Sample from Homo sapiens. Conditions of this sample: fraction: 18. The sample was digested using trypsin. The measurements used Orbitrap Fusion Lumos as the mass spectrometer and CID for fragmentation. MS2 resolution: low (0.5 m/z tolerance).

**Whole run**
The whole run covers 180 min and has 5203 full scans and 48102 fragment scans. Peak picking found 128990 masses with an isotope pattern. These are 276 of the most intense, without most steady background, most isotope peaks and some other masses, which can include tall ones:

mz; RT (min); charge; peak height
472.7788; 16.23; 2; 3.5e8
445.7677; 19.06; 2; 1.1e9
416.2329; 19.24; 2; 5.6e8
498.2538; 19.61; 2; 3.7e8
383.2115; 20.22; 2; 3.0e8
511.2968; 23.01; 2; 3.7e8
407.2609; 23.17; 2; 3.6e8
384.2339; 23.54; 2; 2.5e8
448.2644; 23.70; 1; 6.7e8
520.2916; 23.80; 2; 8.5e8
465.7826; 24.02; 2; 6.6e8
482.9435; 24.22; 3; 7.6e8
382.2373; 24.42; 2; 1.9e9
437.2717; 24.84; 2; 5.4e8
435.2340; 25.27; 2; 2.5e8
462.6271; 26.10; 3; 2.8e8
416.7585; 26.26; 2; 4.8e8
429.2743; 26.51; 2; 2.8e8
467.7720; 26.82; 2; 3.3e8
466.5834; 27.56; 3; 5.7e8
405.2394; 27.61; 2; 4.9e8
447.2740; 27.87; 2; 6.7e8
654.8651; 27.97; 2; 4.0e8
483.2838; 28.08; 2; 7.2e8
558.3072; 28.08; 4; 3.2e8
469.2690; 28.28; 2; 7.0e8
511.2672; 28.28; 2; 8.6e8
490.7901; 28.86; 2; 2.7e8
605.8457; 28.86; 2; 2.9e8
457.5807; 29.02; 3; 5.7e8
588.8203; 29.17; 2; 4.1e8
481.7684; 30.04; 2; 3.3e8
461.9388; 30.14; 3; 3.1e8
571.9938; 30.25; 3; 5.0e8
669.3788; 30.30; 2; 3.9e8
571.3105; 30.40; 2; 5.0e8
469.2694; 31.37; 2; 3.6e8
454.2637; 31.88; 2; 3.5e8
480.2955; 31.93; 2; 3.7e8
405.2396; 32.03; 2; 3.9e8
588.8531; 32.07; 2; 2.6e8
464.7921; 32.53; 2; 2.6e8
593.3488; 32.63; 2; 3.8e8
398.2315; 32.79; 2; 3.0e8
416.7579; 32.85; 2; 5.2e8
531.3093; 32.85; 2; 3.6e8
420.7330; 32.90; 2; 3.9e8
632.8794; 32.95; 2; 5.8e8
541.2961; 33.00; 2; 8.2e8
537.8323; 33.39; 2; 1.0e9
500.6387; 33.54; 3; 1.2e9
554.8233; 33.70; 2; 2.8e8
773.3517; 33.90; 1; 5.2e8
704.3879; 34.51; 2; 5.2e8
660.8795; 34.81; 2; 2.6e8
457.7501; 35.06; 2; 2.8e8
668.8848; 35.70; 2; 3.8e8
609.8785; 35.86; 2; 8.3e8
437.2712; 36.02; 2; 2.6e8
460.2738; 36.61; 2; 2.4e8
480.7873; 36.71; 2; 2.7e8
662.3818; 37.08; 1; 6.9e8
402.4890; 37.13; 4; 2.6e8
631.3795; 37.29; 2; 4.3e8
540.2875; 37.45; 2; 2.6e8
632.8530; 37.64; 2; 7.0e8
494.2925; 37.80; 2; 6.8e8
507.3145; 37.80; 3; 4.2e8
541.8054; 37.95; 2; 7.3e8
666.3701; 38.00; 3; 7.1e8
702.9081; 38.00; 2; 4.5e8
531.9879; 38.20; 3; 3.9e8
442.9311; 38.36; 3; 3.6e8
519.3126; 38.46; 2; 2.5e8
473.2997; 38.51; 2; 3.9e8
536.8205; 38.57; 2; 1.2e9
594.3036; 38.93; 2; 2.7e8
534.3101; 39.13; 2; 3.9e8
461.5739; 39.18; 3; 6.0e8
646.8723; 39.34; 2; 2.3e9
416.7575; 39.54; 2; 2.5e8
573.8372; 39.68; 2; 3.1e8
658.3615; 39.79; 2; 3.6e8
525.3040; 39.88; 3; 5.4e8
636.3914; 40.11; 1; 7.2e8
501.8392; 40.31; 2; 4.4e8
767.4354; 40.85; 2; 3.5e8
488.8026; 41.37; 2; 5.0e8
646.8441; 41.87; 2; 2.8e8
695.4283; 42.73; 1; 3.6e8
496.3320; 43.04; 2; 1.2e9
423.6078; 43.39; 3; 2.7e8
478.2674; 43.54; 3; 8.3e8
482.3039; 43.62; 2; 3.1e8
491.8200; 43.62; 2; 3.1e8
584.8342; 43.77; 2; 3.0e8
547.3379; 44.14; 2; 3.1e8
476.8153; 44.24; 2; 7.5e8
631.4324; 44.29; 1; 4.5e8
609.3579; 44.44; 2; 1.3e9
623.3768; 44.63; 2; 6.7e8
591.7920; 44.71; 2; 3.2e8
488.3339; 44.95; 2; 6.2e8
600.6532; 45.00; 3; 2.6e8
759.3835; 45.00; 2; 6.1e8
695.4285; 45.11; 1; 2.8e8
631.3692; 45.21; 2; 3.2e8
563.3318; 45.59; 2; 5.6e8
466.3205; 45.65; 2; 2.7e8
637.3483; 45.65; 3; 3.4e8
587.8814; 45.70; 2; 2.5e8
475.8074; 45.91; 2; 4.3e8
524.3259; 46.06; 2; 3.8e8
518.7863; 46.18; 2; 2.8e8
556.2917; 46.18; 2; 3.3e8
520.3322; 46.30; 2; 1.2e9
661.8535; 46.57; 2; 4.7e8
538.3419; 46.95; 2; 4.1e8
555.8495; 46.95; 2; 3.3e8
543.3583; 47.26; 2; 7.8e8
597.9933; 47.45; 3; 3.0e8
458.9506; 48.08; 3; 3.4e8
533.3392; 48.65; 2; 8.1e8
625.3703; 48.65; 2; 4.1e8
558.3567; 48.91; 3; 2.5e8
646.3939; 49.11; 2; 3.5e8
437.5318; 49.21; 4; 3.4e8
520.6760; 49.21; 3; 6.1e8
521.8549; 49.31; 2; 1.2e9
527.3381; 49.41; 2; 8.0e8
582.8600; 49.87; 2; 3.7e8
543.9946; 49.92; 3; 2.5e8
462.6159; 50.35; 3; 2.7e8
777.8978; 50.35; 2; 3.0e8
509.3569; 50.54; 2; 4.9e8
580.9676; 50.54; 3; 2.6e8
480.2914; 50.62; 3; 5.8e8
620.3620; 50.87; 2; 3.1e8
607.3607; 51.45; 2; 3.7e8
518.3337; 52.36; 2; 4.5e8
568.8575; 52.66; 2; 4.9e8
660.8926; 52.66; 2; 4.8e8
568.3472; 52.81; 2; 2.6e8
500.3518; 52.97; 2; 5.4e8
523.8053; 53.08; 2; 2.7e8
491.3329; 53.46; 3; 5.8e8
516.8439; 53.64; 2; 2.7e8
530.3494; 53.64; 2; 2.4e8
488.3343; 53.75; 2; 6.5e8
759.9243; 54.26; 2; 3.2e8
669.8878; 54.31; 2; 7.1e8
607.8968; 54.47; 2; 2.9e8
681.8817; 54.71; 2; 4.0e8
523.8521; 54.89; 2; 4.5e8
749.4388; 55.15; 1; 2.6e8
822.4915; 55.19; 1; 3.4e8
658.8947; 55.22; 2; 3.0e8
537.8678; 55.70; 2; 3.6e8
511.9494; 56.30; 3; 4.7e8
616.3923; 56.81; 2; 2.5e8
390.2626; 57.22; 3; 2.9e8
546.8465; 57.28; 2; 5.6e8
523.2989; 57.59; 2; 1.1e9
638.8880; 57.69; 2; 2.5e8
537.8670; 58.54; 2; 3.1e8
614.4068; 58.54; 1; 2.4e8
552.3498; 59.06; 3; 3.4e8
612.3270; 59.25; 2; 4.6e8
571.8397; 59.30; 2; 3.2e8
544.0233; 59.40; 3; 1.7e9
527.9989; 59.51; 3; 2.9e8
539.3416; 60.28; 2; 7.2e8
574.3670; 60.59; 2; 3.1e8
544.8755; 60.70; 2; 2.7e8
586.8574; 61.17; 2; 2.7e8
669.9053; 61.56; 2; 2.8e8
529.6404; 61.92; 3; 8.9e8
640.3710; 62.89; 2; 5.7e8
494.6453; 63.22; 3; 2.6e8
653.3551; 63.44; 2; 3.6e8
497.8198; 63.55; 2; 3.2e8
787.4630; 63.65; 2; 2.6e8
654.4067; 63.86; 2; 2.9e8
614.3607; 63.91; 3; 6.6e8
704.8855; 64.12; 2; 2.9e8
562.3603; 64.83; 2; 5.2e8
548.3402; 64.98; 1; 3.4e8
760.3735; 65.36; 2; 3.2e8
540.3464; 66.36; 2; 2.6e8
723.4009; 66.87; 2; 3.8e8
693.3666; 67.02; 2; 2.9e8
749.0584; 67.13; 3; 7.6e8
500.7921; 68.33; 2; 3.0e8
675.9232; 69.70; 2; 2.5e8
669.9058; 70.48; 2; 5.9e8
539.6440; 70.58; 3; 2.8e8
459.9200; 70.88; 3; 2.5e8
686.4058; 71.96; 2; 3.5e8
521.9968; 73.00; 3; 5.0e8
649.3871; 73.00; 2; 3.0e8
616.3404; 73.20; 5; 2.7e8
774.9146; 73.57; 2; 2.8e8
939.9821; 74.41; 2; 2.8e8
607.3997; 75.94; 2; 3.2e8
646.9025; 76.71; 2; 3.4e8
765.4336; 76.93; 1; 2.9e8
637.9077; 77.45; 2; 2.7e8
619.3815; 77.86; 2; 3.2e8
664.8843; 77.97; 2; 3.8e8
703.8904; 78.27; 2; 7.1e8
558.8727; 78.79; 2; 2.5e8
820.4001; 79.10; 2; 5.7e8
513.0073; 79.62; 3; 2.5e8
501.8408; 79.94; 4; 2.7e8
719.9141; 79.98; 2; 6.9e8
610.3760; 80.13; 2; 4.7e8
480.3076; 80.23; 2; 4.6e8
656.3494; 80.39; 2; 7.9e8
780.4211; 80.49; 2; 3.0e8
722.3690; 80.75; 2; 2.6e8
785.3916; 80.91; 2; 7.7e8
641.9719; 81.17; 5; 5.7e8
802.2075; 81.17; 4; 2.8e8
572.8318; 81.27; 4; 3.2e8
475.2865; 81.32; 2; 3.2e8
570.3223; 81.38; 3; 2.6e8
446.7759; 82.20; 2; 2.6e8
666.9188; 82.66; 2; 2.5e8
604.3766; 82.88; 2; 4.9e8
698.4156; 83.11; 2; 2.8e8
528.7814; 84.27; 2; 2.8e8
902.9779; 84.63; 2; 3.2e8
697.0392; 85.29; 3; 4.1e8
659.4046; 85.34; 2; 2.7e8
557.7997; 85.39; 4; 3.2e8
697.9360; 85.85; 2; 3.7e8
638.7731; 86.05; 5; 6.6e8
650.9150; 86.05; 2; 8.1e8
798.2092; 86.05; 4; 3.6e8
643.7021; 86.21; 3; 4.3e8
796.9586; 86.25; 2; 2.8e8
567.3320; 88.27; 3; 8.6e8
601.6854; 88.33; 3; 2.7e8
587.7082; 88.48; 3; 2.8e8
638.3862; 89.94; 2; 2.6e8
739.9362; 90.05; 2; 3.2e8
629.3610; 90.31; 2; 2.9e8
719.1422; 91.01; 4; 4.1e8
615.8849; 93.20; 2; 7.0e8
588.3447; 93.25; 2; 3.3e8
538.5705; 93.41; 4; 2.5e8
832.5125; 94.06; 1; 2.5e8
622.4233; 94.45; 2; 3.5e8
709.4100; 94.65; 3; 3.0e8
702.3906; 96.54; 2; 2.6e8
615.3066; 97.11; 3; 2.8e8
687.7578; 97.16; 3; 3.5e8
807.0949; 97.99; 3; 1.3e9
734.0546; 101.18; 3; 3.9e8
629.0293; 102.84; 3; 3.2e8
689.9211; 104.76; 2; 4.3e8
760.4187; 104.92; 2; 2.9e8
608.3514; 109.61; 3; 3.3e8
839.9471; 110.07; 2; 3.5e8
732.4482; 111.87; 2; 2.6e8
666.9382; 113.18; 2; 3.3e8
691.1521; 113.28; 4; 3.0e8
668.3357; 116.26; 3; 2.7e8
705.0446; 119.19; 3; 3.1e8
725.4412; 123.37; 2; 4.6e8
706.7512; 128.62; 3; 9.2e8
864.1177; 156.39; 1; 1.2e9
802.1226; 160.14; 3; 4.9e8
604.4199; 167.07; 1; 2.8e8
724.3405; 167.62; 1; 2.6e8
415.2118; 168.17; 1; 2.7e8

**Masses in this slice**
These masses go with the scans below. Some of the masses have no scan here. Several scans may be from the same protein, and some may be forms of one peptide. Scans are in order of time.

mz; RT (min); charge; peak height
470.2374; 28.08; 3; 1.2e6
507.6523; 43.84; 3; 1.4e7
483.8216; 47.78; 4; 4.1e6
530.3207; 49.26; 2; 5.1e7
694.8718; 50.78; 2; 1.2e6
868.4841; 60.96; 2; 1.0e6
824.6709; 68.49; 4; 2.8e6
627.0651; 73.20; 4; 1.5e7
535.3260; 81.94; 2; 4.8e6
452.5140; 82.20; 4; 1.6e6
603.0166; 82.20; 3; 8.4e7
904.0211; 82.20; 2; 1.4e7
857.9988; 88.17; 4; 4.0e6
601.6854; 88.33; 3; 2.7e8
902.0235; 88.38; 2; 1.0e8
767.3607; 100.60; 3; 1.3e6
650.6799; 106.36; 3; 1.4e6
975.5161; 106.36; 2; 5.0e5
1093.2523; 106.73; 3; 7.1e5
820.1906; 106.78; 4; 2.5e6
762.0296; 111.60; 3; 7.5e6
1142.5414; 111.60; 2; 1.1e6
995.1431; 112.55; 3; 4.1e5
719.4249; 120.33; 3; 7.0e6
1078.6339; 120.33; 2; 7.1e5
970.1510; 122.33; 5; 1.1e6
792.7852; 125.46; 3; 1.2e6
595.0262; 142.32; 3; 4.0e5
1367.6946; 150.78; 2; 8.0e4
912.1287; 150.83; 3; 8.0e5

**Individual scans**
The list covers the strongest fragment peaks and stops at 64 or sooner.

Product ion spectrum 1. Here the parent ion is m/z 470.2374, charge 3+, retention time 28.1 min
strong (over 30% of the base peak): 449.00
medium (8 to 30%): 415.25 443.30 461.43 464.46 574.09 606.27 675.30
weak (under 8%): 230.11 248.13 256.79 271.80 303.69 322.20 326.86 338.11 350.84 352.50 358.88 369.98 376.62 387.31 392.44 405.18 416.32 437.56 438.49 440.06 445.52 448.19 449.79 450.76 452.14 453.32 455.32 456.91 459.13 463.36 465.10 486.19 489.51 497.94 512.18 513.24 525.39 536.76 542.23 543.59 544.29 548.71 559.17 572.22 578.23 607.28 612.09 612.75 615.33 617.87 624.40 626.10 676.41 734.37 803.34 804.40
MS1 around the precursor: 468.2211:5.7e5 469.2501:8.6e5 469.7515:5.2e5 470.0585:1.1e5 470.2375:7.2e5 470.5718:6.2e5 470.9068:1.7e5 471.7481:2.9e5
Suggested sequence: [+229.1629]-NAPYQHM[+15.9949]FR (99%)
Ion assignments: y6++ = 449.00; y4 = 606.27; b2 = 415.25; parent-H2O+++ = 464.46; b4 = 675.30; b5 = 803.34; y4++ = 303.69; b7++ = 544.29; y5 = 734.37; y2 = 322.20; b8++ = 617.87; y4 M+1 = 607.28; b4 M+1 = 676.41; b5 M+1 = 804.40; b2 M+1 = 416.32

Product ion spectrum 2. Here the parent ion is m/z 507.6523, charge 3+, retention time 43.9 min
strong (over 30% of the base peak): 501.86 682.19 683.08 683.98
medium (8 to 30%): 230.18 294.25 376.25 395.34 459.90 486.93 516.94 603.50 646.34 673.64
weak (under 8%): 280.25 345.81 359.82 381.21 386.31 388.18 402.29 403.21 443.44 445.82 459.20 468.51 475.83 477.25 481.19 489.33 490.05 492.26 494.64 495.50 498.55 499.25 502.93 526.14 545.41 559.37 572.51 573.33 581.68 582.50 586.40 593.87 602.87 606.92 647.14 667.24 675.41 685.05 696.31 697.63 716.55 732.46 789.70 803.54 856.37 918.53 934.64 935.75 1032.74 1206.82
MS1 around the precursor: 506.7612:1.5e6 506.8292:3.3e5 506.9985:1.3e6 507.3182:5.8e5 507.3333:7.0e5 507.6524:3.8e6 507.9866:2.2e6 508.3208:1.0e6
Suggested sequence: [+229.1629]-FLLENSVLK[+229.1629] (95%)
Ion assignments: parent-H2O+++ = 501.86; y6++ = 459.90; b3 = 603.50; y1 = 376.25; y5++ = 395.34; y2 = 489.33; b4 = 732.46; y4 = 675.41; y6 = 918.53

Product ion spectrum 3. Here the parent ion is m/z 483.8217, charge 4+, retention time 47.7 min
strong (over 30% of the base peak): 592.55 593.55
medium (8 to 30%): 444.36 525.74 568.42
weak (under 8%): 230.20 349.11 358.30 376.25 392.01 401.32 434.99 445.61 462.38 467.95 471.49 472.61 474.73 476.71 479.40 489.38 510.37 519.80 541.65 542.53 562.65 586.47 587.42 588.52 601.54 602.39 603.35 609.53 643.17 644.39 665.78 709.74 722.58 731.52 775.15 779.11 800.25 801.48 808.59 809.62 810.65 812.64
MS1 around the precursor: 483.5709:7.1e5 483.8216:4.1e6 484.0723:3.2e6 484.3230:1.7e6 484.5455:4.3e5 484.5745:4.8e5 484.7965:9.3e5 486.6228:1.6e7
Suggested sequence: [+229.1629]-QK[+229.1629]K[+229.1629]EEILK[+229.1629] (99%)
Ion assignments: b4-H2O++ = 592.55; b5+++ = 444.36; y7+++ = 525.74; y3 = 602.39; y1 = 376.25; y2 = 489.38; b4++ = 601.54; y4 = 731.52; y3 M+1 = 603.35

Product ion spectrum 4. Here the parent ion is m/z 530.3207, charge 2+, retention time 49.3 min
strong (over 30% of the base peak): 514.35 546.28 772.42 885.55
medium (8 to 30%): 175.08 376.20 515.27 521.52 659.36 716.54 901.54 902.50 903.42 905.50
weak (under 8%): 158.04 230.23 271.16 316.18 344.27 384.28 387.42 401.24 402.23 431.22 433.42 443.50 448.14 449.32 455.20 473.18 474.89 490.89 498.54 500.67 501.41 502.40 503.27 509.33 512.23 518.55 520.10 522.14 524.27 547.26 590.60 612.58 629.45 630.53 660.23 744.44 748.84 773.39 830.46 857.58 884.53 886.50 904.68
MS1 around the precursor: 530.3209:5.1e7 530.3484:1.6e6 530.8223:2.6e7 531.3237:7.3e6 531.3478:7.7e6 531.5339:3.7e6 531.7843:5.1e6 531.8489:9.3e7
Suggested sequence: [+229.1629]-NSDILIR (99%)
Ion assignments: y4 = 514.35; b3 = 546.28; b5 = 772.42; b6 = 885.55; parent-H2O++ = 521.52; b4 = 659.36; y4 M+1 = 515.27; y1 = 175.08; y6 = 716.54; b1 = 344.27; b3 M+1 = 547.26; y2-NH3 = 271.16; y5 = 629.45; b6 M+1 = 886.50; a6 = 857.58; y3-NH3 = 384.28; a5 = 744.44; b5 M+1 = 773.39; b4 M+1 = 660.23; y5 M+1 = 630.53

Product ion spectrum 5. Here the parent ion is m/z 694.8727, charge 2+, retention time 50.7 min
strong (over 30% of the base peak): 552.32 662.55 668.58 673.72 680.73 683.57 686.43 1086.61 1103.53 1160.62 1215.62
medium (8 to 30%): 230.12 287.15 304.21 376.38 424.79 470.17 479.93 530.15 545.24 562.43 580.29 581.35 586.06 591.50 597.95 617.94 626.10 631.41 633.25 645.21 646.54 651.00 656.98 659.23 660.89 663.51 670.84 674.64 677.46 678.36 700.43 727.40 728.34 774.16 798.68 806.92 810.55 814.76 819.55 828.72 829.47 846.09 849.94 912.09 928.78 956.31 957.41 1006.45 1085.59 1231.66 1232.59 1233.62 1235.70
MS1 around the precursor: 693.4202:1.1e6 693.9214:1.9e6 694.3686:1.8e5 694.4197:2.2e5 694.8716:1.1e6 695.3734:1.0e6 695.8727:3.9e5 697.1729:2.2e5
Suggested sequence: [+229.1629]-GPPVFTQEER (65%)
Ion assignments: y5 = 662.55; y2 = 304.21; b6-H2O = 810.55; b8 = 1085.59; b4 = 580.29; b1 = 287.15; b5 = 727.40; b4-H2O = 562.43

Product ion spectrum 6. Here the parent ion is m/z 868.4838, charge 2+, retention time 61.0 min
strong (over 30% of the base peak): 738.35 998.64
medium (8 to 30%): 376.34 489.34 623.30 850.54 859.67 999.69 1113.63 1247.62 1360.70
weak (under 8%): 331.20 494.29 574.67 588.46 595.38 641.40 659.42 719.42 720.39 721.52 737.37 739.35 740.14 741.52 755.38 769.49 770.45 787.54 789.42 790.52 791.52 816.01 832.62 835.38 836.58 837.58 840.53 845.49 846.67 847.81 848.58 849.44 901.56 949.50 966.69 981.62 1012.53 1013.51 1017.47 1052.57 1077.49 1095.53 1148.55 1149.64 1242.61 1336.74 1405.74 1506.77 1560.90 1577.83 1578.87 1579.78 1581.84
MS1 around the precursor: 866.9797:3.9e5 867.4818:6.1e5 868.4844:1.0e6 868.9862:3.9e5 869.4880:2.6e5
Suggested sequence: [+229.1629]-TYEDPNQAVLK[+229.1629] (99%)
Ion assignments: b4 = 738.35; y7 = 998.64; parent-H2O++ = 859.67; y2 = 489.34; b3 = 623.30; b9 = 1247.62; y8 = 1113.63; y1 = 376.34; y7 M+1 = 999.69; b10 = 1360.70; b4 M+1 = 739.35; b8 = 1148.55; b4-H2O = 720.39; y9 = 1242.61; y4 = 659.42; y3 = 588.46; y5 = 787.54; y10 = 1405.74; b1 = 331.20; b6 = 949.50; b5 = 835.38; b7 = 1077.49; b2 = 494.29; y4-H2O = 641.40; a3 = 595.38; b8 M+1 = 1149.64; b4-H2O M+1 = 721.52

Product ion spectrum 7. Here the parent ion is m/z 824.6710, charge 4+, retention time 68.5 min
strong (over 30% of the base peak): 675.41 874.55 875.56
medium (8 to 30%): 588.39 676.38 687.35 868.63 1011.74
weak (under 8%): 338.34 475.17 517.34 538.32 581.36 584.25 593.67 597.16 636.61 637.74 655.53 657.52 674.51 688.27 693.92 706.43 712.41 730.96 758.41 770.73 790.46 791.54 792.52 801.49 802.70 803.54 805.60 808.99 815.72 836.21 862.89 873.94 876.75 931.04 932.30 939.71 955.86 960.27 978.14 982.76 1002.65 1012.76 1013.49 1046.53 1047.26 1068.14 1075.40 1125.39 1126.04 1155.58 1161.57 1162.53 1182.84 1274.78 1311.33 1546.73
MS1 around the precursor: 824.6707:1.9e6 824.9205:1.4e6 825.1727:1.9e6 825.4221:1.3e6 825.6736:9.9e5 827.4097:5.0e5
Suggested sequence: [+229.1629]-STVAVNMNDLGSQPHEDREPVDPTTK[+229.1629] (99%)
Ion assignments: b22+++ = 874.55; y4 = 675.41; b22-H2O+++ = 868.63; y16++ = 1011.74; b5 = 687.35; y4 M+1 = 676.38; b4 = 588.39; b9 = 1161.57; b6 = 801.49; y17++ = 1068.14; b19++ = 1155.58; y5 = 790.46; y10++ = 693.92; b5 M+1 = 688.27; b3 = 517.34; y11++ = 758.41; b9 M+1 = 1162.53; y4++ = 338.34; b8 = 1046.53; b13 = 1546.73; y5 M+1 = 791.54

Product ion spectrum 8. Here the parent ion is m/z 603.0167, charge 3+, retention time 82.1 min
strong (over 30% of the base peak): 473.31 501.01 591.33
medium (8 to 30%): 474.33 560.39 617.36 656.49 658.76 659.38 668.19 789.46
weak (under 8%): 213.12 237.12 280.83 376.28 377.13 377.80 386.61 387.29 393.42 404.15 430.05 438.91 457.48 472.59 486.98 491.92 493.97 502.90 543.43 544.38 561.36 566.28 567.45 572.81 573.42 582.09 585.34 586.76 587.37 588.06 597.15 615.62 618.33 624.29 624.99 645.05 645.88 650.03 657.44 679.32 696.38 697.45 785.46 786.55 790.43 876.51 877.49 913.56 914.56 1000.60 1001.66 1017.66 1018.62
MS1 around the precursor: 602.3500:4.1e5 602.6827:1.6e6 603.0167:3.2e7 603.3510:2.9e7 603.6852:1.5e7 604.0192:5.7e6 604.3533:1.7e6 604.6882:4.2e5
Suggested sequence: [+229.1629]-TVIIEQSW[+3.9949]GSPK[+229.1629] (90%)
Ion assignments: y2 = 473.31; b7++ = 501.01; b10++ = 668.19; b10-H2O++ = 658.76; y4 = 617.36; y2 M+1 = 474.33; b4 = 656.49; y3 = 560.39; y5-H2O = 789.46; b6 = 913.56; b5 = 785.46; y4 M+1 = 618.33; b6 M+1 = 914.56; b3 = 543.43; b7 = 1000.60; b4 M+1 = 657.44; y1 = 376.28; b5 M+1 = 786.55; y6-H2O = 876.51; b7 M+1 = 1001.66; y2++ = 237.12; y3 M+1 = 561.36; y6-H2O M+1 = 877.49; b3 M+1 = 544.38; y1 M+1 = 377.13

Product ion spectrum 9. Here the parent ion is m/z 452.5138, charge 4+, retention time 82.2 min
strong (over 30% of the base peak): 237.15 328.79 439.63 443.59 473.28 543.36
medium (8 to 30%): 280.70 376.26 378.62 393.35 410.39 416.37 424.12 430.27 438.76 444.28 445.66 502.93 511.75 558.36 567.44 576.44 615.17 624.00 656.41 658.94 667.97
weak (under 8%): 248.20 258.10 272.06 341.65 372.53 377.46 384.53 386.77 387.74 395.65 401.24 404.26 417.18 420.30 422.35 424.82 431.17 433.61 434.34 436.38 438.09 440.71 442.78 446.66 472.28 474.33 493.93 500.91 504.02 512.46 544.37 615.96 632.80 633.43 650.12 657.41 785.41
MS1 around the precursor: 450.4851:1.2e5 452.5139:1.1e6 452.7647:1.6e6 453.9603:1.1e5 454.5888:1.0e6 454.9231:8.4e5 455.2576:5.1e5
The same neutral mass as scan 8, at another charge and at about the same time. Recurring here: scan 8's b3, b4, b5, b10++, y1, y2 and y2++.
Suggested sequence: [+229.1629]-TVIIEQSW[+3.9949]GSPK[+229.1629] (85%)
Ion assignments: y2++ = 237.15; y2 = 473.28; b3 = 543.36; b4++ = 328.79; y8-H2O++ = 567.44; b10-H2O++ = 658.94; b10++ = 667.97; y8++ = 576.44; b4 = 656.41; y7-H2O++ = 502.93; b2 = 430.27; y7++ = 511.75; y6-H2O++ = 438.76; y3++ = 280.70; y1 = 376.26; b3 M+1 = 544.37; y2 M+1 = 474.33; b4 M+1 = 657.41; y9++ = 632.80; b5 = 785.41; b2 M+1 = 431.17

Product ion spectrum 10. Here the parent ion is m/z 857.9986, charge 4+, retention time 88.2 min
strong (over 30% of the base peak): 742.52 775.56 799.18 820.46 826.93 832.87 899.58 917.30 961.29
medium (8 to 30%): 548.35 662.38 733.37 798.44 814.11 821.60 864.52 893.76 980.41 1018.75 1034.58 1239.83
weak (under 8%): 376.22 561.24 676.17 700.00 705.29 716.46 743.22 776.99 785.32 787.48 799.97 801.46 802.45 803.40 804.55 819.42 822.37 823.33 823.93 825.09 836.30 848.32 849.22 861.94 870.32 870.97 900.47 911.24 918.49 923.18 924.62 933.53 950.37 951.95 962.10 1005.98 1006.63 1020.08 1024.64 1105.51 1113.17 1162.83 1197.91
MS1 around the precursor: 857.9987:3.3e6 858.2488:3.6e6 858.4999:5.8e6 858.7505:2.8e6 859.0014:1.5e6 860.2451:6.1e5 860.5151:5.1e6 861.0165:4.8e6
Suggested sequence: [+229.1629]-K[+229.1629]QSK[+229.1629]PVTTPEEIAQVATISANGDK[+229.1629] (99%)
Ion assignments: b19+++ = 899.58; b21+++ = 961.29; b15+++ = 775.56; b14+++ = 742.52; b17+++ = 832.87; b16+++ = 799.18; y6 = 820.46; y4 = 662.38; y5 = 733.37; b23+++ = 1018.75; b22+++ = 980.41; y3 = 548.35; y6 M+1 = 821.60; b5-NH3 or b17-H2O++ = 1239.83; y8 = 1034.58; b15++ = 1162.83; b14++ = 1113.17; y7 = 933.53; y6-NH3 = 803.40; y1 = 376.22; y6-NH3 M+1 = 804.55

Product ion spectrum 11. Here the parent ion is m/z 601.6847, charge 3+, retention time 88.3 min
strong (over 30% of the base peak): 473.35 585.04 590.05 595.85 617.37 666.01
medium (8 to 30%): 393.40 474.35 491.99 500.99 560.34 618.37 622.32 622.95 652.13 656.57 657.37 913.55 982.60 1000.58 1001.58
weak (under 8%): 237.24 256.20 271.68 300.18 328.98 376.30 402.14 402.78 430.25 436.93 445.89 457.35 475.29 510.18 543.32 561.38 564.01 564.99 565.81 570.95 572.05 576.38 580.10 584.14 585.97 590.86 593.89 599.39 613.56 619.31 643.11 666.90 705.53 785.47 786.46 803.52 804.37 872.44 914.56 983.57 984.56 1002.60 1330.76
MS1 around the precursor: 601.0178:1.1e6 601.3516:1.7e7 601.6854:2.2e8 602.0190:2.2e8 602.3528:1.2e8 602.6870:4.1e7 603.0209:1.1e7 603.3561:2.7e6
Compared with scan 9, the neutral mass is about 3.99 Da lighter. Recurring here: that scan's b2, b4, y1, y2 and y2++. Moved by the same mass, divided by the ion's charge: that scan's b10++ to 666.01.
Suggested sequence: [+229.1629]-TVIIEQSWGSPK[+229.1629] (99%)
Ion assignments: b8-H2O++ = 585.04; b10++ = 666.01; y2 = 473.35; y4 = 617.37; parent-H2O+++ = 595.85; b7++ or y7-H2O++ = 500.99; y3 = 560.34; y2 M+1 = 474.35; y4 M+1 = 618.37; b7-H2O++ = 491.99; b7 = 1000.58; b7-H2O = 982.60; b5++ or y5-H2O++ = 393.40; b6 = 913.55; b4 = 656.57; b7 M+1 = 1001.58; b8++ = 593.89; b6 M+1 = 914.56; y5 = 803.52; y4-H2O = 599.39; y3 M+1 = 561.38; b6++ = 457.35; y1 = 376.30; y2++ = 237.24; y6++ = 445.89; y5 M+1 = 804.37; b11-H2O++ = 705.53; y6-H2O = 872.44; b10 = 1330.76; b2 = 430.25

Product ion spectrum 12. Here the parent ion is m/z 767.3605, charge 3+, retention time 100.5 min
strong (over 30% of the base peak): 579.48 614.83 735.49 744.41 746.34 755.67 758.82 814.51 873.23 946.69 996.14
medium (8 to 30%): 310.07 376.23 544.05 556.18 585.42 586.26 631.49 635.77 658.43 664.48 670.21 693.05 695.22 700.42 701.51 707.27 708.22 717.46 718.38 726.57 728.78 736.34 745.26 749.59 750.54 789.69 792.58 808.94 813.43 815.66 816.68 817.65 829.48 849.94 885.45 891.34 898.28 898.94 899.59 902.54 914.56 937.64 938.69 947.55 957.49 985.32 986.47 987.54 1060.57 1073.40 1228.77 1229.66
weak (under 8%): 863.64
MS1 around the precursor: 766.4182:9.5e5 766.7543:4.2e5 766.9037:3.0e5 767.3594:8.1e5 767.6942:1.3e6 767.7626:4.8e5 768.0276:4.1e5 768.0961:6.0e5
Suggested sequence: [+229.1629]-WVNEAQEAASSDNIM[+15.9949]VQY (90%)
Ion assignments: b14++ = 873.23; b8++ = 579.48; b9++ = 614.83; b15++ = 946.69; b16++ = 996.14; b10++ = 658.43; b15-H2O++ = 937.64; y7 = 898.28; y4 = 556.18; b11-H2O++ = 693.05; b6 = 957.49; b5 = 829.48; y8 = 985.32; y2 = 310.07; b9 = 1228.77; b9 M+1 = 1229.66; b14-H2O++ = 863.64

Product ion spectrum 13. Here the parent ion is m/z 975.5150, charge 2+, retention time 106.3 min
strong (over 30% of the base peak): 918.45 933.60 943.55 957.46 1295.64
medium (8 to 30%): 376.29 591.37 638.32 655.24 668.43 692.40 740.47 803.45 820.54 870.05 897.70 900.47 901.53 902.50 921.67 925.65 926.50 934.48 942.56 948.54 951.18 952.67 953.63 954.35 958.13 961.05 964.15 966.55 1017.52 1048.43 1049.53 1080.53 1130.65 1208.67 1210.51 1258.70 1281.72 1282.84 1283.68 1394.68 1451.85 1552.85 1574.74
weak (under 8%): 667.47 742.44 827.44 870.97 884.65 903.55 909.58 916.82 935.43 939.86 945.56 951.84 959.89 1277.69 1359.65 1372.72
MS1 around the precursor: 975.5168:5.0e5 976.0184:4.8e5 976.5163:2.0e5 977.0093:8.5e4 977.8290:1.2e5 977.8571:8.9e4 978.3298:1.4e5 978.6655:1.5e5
Suggested sequence: NPWTGVSQFLQTSQK[+229.1629] (99%)
Ion assignments: y9 = 1295.64; y14++ = 918.45; y6 = 933.60; y13++ = 870.05; parent-H2O++ = 966.55; y5 = 820.54; y4 = 692.40; y7 = 1080.53; y11 = 1451.85; b14 = 1574.74; y1 = 376.29; y12 = 1552.85; b9 = 1017.52; b6-NH3 = 638.32; y8 = 1208.67; y3 = 591.37; b10 = 1130.65; y10 = 1394.68; b6 = 655.24; y5-NH3 = 803.45; b11 = 1258.70; y14-H2O++ = 909.58; b7 = 742.44; y9-H2O = 1277.69; b12 = 1359.65

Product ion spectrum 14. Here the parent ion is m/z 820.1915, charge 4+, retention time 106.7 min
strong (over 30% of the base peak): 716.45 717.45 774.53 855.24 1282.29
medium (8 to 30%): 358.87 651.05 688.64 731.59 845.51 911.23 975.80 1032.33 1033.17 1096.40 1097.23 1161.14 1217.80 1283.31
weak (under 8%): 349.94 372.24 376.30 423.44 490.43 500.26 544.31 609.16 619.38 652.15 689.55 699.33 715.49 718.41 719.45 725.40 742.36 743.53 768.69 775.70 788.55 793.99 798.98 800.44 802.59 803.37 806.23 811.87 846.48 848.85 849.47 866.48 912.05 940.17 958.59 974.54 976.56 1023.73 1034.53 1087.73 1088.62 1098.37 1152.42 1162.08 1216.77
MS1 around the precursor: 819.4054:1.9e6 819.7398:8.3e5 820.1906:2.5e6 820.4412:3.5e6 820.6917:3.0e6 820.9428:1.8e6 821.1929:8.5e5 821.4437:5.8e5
Suggested sequence: [+229.1629]-STVLQSELESC[+57.0215]K[+229.1629]ELQELEPENK[+229.1629] (99%)
Ion assignments: y4 = 716.45; y4 M+1 = 717.45; y4++ = 358.87; b15++ or y14++ = 1096.40; b14++ = 1032.33; y5 or b6 = 845.51; b12++ = 911.23; b13++ = 975.80; y2 = 490.43; b9 = 1216.77; y1 = 376.30; y4-NH3 = 699.33; y3 = 619.38; y6 = 958.59

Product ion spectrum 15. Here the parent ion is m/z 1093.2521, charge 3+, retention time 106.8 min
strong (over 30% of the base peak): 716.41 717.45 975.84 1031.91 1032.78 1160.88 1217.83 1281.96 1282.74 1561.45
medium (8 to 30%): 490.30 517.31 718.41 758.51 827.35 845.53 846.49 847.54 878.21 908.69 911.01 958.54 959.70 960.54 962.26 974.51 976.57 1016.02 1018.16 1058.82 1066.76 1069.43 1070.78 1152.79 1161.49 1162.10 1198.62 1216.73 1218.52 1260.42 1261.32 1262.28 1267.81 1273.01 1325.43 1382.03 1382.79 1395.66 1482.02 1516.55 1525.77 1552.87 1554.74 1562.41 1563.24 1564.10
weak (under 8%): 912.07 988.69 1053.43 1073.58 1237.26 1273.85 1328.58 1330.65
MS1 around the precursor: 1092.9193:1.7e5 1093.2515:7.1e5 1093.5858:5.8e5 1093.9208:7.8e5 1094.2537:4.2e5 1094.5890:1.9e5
The same neutral mass as scan 14, in a different charge state and at about the same time. The peaks in common include scan 14's b9, b12++, b13++, y2, y4 and y6.
Suggested sequence: [+229.1629]-STVLQSELESC[+57.0215]K[+229.1629]ELQELEPENK[+229.1629] (99%)
Ion assignments: y4 = 716.41; b18++ = 1281.96; y4 M+1 = 717.45; b16++ = 1160.88; y13++ or b14++ = 1031.91; b13++ = 975.84; b9 = 1216.73; y6 = 958.54; b5 = 758.51; y2 = 490.30; b7 = 974.51; y15++ = 1152.79; b12++ = 911.01; b6 or y5 = 845.53; b3 = 517.31; b9-H2O or y8-NH3 = 1198.62; y9 = 1328.58; b19++ = 1330.65

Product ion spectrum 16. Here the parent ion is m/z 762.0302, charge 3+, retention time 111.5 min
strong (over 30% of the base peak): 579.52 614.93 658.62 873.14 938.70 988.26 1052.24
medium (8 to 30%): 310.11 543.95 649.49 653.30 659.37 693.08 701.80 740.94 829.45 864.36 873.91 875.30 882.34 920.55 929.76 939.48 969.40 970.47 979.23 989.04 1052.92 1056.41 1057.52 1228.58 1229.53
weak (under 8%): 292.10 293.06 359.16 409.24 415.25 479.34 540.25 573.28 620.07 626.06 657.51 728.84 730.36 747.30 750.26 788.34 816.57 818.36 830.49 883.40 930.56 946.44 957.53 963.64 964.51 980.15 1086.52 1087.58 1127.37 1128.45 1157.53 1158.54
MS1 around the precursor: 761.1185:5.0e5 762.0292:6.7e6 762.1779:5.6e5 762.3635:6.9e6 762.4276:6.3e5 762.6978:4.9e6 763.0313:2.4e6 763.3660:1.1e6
Relative to scan 12, the neutral mass is about 15.99 Da lighter. Shared peaks include scan 12's b5, b6, b8++, b9, b9++, b10++, b14++ and y2. Shifted by that mass, divided by the ion's charge: that scan's b15++ to 938.70, b16++ to 988.26, y4 to 540.25, y7 to 882.34, y8 to 969.40.
Suggested sequence: [+229.1629]-WVNEAQEAASSDNIMVQY (90%)
Ion assignments: b14++ = 873.14; b16++ = 988.26; b15++ = 938.70; b9++ = 614.93; b8++ = 579.52; b17++ = 1052.24; b10++ = 658.62; b7++ = 543.95; b11-H2O++ = 693.08; b11++ = 701.80; y2 = 310.11; b9 = 1228.58; b16-H2O++ = 979.23; y5 = 653.30; b9 M+1 = 1229.53; y8 = 969.40; y9 = 1056.41; b5 = 829.45; b10-H2O++ = 649.49; y7 = 882.34; y4 = 540.25; y2-NH3 = 293.06; b6 = 957.53; y2-H2O = 292.10; b8 = 1157.53; a4 = 730.36; y10 = 1127.37; b5 M+1 = 830.49; b7 = 1086.52; b13++ = 816.57; y3 = 409.24; b8 M+1 = 1158.54; y7 M+1 = 883.40; b7 M+1 = 1087.58; y10 M+1 = 1128.45

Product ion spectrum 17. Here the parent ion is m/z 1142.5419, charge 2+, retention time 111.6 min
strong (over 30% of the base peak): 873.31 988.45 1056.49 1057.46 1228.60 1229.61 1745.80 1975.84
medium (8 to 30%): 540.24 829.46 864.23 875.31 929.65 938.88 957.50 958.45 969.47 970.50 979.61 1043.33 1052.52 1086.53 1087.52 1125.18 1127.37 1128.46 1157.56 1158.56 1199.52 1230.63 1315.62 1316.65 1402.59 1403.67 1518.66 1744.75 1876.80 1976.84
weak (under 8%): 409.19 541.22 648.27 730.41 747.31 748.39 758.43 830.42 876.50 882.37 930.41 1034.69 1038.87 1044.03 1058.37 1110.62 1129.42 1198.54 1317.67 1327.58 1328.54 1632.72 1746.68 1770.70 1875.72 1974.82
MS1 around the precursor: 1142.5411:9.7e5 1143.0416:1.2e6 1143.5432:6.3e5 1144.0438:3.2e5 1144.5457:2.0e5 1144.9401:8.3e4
The same neutral mass as scan 16, in a different charge state and at about the same time. The peaks in common include that scan's b8, b9, y3, y4, y7, y8, y9 and y10.
Suggested sequence: [+229.1629]-WVNEAQEAASSDNIMVQY (99%)
Ion assignments: b9 = 1228.60; y9 = 1056.49; b8 = 1157.56; b7 = 1086.53; b10 = 1315.62; b7 M+1 = 1087.52; b6 = 957.50; y8 = 969.47; b14 = 1744.75; y10 = 1127.37; y4 = 540.24; y10 M+1 = 1128.46; y8 M+1 = 970.50; b5 = 829.46; b11 = 1402.59; b16 = 1974.82; y11 = 1198.54; b15 = 1875.72; b4 = 758.43; y12 = 1327.58; y3 = 409.19; a4 = 730.41; y7 = 882.37

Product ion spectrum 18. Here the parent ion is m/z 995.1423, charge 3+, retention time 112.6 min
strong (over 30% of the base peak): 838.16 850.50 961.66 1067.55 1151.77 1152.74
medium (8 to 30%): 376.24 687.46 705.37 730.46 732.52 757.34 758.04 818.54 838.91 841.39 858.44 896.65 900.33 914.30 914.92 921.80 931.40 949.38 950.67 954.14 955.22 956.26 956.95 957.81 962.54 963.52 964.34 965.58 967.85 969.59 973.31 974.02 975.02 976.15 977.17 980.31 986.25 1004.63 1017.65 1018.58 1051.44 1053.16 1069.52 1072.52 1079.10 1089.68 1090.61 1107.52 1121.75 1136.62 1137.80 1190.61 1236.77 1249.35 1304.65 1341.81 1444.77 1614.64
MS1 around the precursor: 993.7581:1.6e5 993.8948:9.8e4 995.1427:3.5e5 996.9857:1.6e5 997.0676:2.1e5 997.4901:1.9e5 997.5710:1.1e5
Suggested sequence: [+229.1629]-IM[+15.9949]QSSSEVGYDAMAGDFVN[+0.9840]MVEK[+229.1629] (85%)
Ion assignments: y5 = 850.50; b18++ = 1067.55; y6 = 949.38; b22++ = 1304.65; b14++ = 858.44; a9 = 1136.62; y17++ = 1053.16; b8 = 1107.52; y1 = 376.24; b12++ = 757.34; b20++ = 1190.61; b4-H2O = 687.46; b4 = 705.37

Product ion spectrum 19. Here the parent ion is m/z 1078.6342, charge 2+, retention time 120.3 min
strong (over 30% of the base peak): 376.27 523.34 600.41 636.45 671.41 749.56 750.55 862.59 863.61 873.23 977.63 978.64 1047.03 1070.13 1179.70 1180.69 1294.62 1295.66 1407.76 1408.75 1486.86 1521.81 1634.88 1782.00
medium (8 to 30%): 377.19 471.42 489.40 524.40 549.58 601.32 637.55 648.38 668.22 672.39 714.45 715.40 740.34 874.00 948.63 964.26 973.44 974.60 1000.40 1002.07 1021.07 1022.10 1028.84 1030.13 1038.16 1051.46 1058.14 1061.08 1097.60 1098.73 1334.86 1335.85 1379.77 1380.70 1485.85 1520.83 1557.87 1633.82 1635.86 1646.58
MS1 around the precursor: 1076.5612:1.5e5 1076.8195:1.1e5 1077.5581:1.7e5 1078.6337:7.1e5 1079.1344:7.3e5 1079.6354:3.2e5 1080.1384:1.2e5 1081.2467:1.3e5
Suggested sequence: [+229.1629]-LQEAC[+47.9847]K[+229.1629]DILLFK[+229.1629] (90%)
Ion assignments: b7 = 1294.62; y5 = 862.59; y6 = 977.63; y4 = 749.56; y2 = 523.34; y3 = 636.45; y1 = 376.27; b8 = 1407.76; b6 = 1179.70; b6 M+1 = 1180.69; b4 = 671.41; b3 = 600.41; parent-H2O++ = 1070.13; y3 M+1 = 637.55; b9 = 1520.83; y7++ = 668.22; y2 M+1 = 524.40; y7 = 1334.86; y6++ = 489.40; a8 = 1379.77; b2 = 471.42; y8 = 1485.85; b10 = 1633.82; y1 M+1 = 377.19

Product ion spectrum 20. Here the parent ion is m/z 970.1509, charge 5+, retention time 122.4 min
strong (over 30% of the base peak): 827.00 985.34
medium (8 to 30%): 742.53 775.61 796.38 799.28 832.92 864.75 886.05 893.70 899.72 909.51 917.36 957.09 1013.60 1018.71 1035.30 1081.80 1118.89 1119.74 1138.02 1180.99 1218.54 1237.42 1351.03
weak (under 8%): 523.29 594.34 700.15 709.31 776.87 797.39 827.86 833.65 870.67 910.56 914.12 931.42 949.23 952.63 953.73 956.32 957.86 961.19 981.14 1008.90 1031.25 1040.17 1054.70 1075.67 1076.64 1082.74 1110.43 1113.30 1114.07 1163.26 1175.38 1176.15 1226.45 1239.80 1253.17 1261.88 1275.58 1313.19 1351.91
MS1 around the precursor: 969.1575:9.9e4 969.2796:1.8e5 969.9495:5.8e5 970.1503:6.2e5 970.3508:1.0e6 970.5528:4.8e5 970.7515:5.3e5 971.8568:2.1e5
Suggested sequence: [+229.1629]-K[+229.1629]QSK[+229.1629]PVTTPEEIAQVATISANGDK[+229.1629]EIGNIISDAM[+15.9949]K[+229.1629] picked at isotope +1 (95%)
Ion assignments: b17-H2O+++ = 827.00; y5 = 796.38; b19+++ = 899.72; y6 = 909.51; b17+++ = 832.92; b12++ = 1013.60; y22+++ or b20-H2O+++ = 917.36; b26+++ = 1218.54; b25+++ = 1180.99; b11++ = 957.09; b24+++ = 1138.02; b23+++ = 1018.71; b27+++ = 1237.42; b30+++ = 1351.03; y20++ = 1261.88; y4 = 709.31; y2 = 523.29; y6 M+1 = 910.56; y5 M+1 = 797.39; y3 = 594.34; y19++ = 1226.45

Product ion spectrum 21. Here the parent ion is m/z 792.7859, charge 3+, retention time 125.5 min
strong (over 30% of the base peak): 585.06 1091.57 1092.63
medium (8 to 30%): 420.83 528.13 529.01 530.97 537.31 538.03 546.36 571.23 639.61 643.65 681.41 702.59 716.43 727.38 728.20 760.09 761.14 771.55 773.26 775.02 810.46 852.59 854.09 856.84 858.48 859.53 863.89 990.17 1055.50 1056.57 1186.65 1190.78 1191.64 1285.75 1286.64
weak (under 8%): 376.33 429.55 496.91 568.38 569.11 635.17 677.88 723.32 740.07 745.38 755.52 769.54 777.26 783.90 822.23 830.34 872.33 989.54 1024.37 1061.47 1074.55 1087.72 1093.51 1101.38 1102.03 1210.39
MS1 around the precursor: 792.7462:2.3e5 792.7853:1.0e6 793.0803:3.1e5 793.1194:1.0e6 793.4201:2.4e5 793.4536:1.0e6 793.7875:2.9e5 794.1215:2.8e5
Suggested sequence: [+229.1629]-K[+100.0160]ISSIQSIVPALEIANAHR (90%)
Ion assignments: y10 = 1091.57; y10 M+1 = 1092.63; b8-H2O++ = 585.06; b12-H2O++ = 775.02; b9 = 1285.75; y10++ = 546.36; b9++ or y12-H2O++ = 643.65; b5 = 858.48; b7++ or y10-H2O++ = 537.31; b9 M+1 = 1286.64; y11 = 1190.78; b11++ or b4-H2O = 727.38; b8 = 1186.65; b7-H2O = 1055.50; y6 = 681.41; y14++ = 760.09; b2 = 571.23; b5 M+1 = 859.53; y11 M+1 = 1191.64; y7 = 810.46; b12++ = 783.90; b4 = 745.38; y5 = 568.38; y10-NH3 = 1074.55

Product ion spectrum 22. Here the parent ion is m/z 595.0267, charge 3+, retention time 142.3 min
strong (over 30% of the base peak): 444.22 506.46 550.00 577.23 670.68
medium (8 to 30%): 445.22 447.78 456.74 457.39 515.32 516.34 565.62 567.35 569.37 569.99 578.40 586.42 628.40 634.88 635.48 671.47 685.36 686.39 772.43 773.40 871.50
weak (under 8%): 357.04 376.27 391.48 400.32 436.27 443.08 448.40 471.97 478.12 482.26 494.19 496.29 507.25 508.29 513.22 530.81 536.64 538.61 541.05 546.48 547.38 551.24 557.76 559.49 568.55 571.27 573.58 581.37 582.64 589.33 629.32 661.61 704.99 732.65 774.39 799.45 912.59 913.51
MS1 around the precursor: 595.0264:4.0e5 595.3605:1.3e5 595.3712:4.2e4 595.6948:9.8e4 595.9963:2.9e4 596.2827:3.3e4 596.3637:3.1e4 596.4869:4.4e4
Suggested sequence: [+229.1629]-NLIQTLVSGIAPATR (99%)
Ion assignments: b11++ = 670.68; b7++ = 506.46; y4 = 444.22; b8++ = 550.00; b10++ = 634.88; y5 = 515.32; y8 = 772.43; y7 = 685.36; y4 M+1 = 445.22; y6 = 628.40; b9-H2O++ = 569.37; y7 M+1 = 686.39; y9 = 871.50; y8 M+1 = 773.40; b2 = 457.39; y5 M+1 = 516.34; y6 M+1 = 629.32; b6 = 912.59; y9++ = 436.27; b5 = 799.45

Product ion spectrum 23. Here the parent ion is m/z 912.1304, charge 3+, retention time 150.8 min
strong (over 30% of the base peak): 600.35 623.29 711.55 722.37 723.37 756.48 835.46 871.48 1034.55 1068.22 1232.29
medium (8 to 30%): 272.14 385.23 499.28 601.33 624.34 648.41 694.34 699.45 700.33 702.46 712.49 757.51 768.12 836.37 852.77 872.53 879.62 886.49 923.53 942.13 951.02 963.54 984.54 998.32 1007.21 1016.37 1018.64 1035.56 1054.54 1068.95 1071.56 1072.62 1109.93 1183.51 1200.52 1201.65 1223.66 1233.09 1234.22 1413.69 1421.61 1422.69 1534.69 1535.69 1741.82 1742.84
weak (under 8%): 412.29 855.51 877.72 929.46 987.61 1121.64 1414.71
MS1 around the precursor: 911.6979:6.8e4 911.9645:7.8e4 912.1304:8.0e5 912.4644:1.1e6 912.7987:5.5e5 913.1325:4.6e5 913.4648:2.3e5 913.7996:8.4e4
Suggested sequence: [+229.1629]-C[+47.9847]LEVLQASDNAIESLDGVTNLPR (85%)
Ion assignments: b4 = 722.37; y5 = 600.35; b21++ = 1232.29; b7 = 1034.55; b3 = 623.29; b5 = 835.46; b11++ = 711.55; y8 = 871.48; b18++ = 1068.22; b4 M+1 = 723.37; y7 = 756.48; y8 M+1 = 872.53; y2 = 272.14; y5 M+1 = 601.33; b7 M+1 = 1035.56; y4 = 499.28; y19++ = 1007.21; b5 M+1 = 836.37; y11 = 1200.52; b12++ = 768.12; y3 = 385.23; b6 = 963.54; y11 M+1 = 1201.65; y10 = 1071.56; y10 M+1 = 1072.62; b11 = 1421.61; y17++ = 886.49; y12-H2O++ = 648.41; y9 = 984.54; b11-H2O++ = 702.46; y6 = 699.45; a4 = 694.34; y7 M+1 = 757.51; b17++ = 1018.64; b12 = 1534.69; b3 M+1 = 624.34; y10-NH3 = 1054.54; b15-H2O++ = 923.53; b8 = 1121.64; y17-H2O++ = 877.72

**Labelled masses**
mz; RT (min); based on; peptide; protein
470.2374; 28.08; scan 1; [+229.1629]-NAPYQHM[+15.9949]FR; ITPR3
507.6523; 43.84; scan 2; [+229.1629]-FLLENSVLK[+229.1629]; RABGGTA
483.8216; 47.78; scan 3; [+229.1629]-QK[+229.1629]K[+229.1629]EEILK[+229.1629]; ITPR3 (or a close relative)
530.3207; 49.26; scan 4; [+229.1629]-NSDILIR; ITPR3
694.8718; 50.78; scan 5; [+229.1629]-GPPVFTQEER (uncertain); PCYT2, if the peptide is right
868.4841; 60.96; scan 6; [+229.1629]-TYEDPNQAVLK[+229.1629]; EPHA2
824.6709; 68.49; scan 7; [+229.1629]-STVAVNMNDLGSQPHEDREPVDPTTK[+229.1629]; ITPR3
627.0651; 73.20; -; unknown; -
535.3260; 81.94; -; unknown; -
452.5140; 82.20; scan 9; [+229.1629]-TVIIEQSW[+3.9949]GSPK[+229.1629]; HSPD1
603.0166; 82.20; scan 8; [+229.1629]-TVIIEQSW[+3.9949]GSPK[+229.1629]; HSPD1
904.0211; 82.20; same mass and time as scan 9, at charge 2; [+229.1629]-TVIIEQSW[+3.9949]GSPK[+229.1629]; HSPD1
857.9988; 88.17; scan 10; [+229.1629]-K[+229.1629]QSK[+229.1629]PVTTPEEIAQVATISANGDK[+229.1629]; HSPD1
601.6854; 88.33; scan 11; [+229.1629]-TVIIEQSWGSPK[+229.1629]; HSPD1
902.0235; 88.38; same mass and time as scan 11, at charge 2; [+229.1629]-TVIIEQSWGSPK[+229.1629]; HSPD1
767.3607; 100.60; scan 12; [+229.1629]-WVNEAQEAASSDNIM[+15.9949]VQY; COPG1
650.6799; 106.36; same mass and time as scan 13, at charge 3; NPWTGVSQFLQTSQK[+229.1629]; PCYT2
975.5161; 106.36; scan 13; NPWTGVSQFLQTSQK[+229.1629]; PCYT2
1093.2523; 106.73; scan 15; [+229.1629]-STVLQSELESC[+57.0215]K[+229.1629]ELQELEPENK[+229.1629]; RABGGTA
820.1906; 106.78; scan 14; [+229.1629]-STVLQSELESC[+57.0215]K[+229.1629]ELQELEPENK[+229.1629]; RABGGTA
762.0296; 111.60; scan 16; [+229.1629]-WVNEAQEAASSDNIMVQY; COPG1
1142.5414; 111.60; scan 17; [+229.1629]-WVNEAQEAASSDNIMVQY; COPG1
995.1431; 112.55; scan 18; [+229.1629]-IM[+15.9949]QSSSEVGYDAMAGDFVN[+0.9840]MVEK[+229.1629]; HSPD1
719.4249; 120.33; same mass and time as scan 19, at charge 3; [+229.1629]-LQEAC[+47.9847]K[+229.1629]DILLFK[+229.1629]; PRKAR2A (or a close relative)
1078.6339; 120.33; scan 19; [+229.1629]-LQEAC[+47.9847]K[+229.1629]DILLFK[+229.1629]; PRKAR2A (or a close relative)
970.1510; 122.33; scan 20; [+229.1629]-K[+229.1629]QSK[+229.1629]PVTTPEEIAQVATISANGDK[+229.1629]EIGNIISDAM[+15.9949]K[+229.1629] picked at isotope +1; HSPD1
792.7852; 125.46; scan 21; [+229.1629]-K[+100.0160]ISSIQSIVPALEIANAHR; HSPD1
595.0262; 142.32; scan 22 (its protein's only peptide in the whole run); [+229.1629]-NLIQTLVSGIAPATR; CHTF18 (rests on one peptide)
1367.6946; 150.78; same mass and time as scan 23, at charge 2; [+229.1629]-C[+47.9847]LEVLQASDNAIESLDGVTNLPR; RABGGTA
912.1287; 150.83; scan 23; [+229.1629]-C[+47.9847]LEVLQASDNAIESLDGVTNLPR; RABGGTA

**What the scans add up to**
- Scans 1, 3, 4 and 7: 4 peptides of Inositol 1,4,5-trisphosphate-gated calcium channel ITPR3 (ITPR3, Q14573). These scans cover residues 546-554, 661-667, 1802-1827 and 2528-2535 of its 2671 residues. 1 of the peptides could also come from a close relative.
- Scans 2, 14, 15 and 23: 3 peptides of Geranylgeranyl transferase type-2 subunit alpha (RABGGTA, Q92696). These scans cover residues 361-382, 429-437 and 487-509 of its 567 residues.
- Scans 8, 9, 10, 11, 18, 20 and 21: 5 peptides of 60 kDa heat shock protein, mitochondrial (HSPD1, P10809). These scans cover residues 61-72, 157-191, 250-268 and 494-516 of its 573 residues.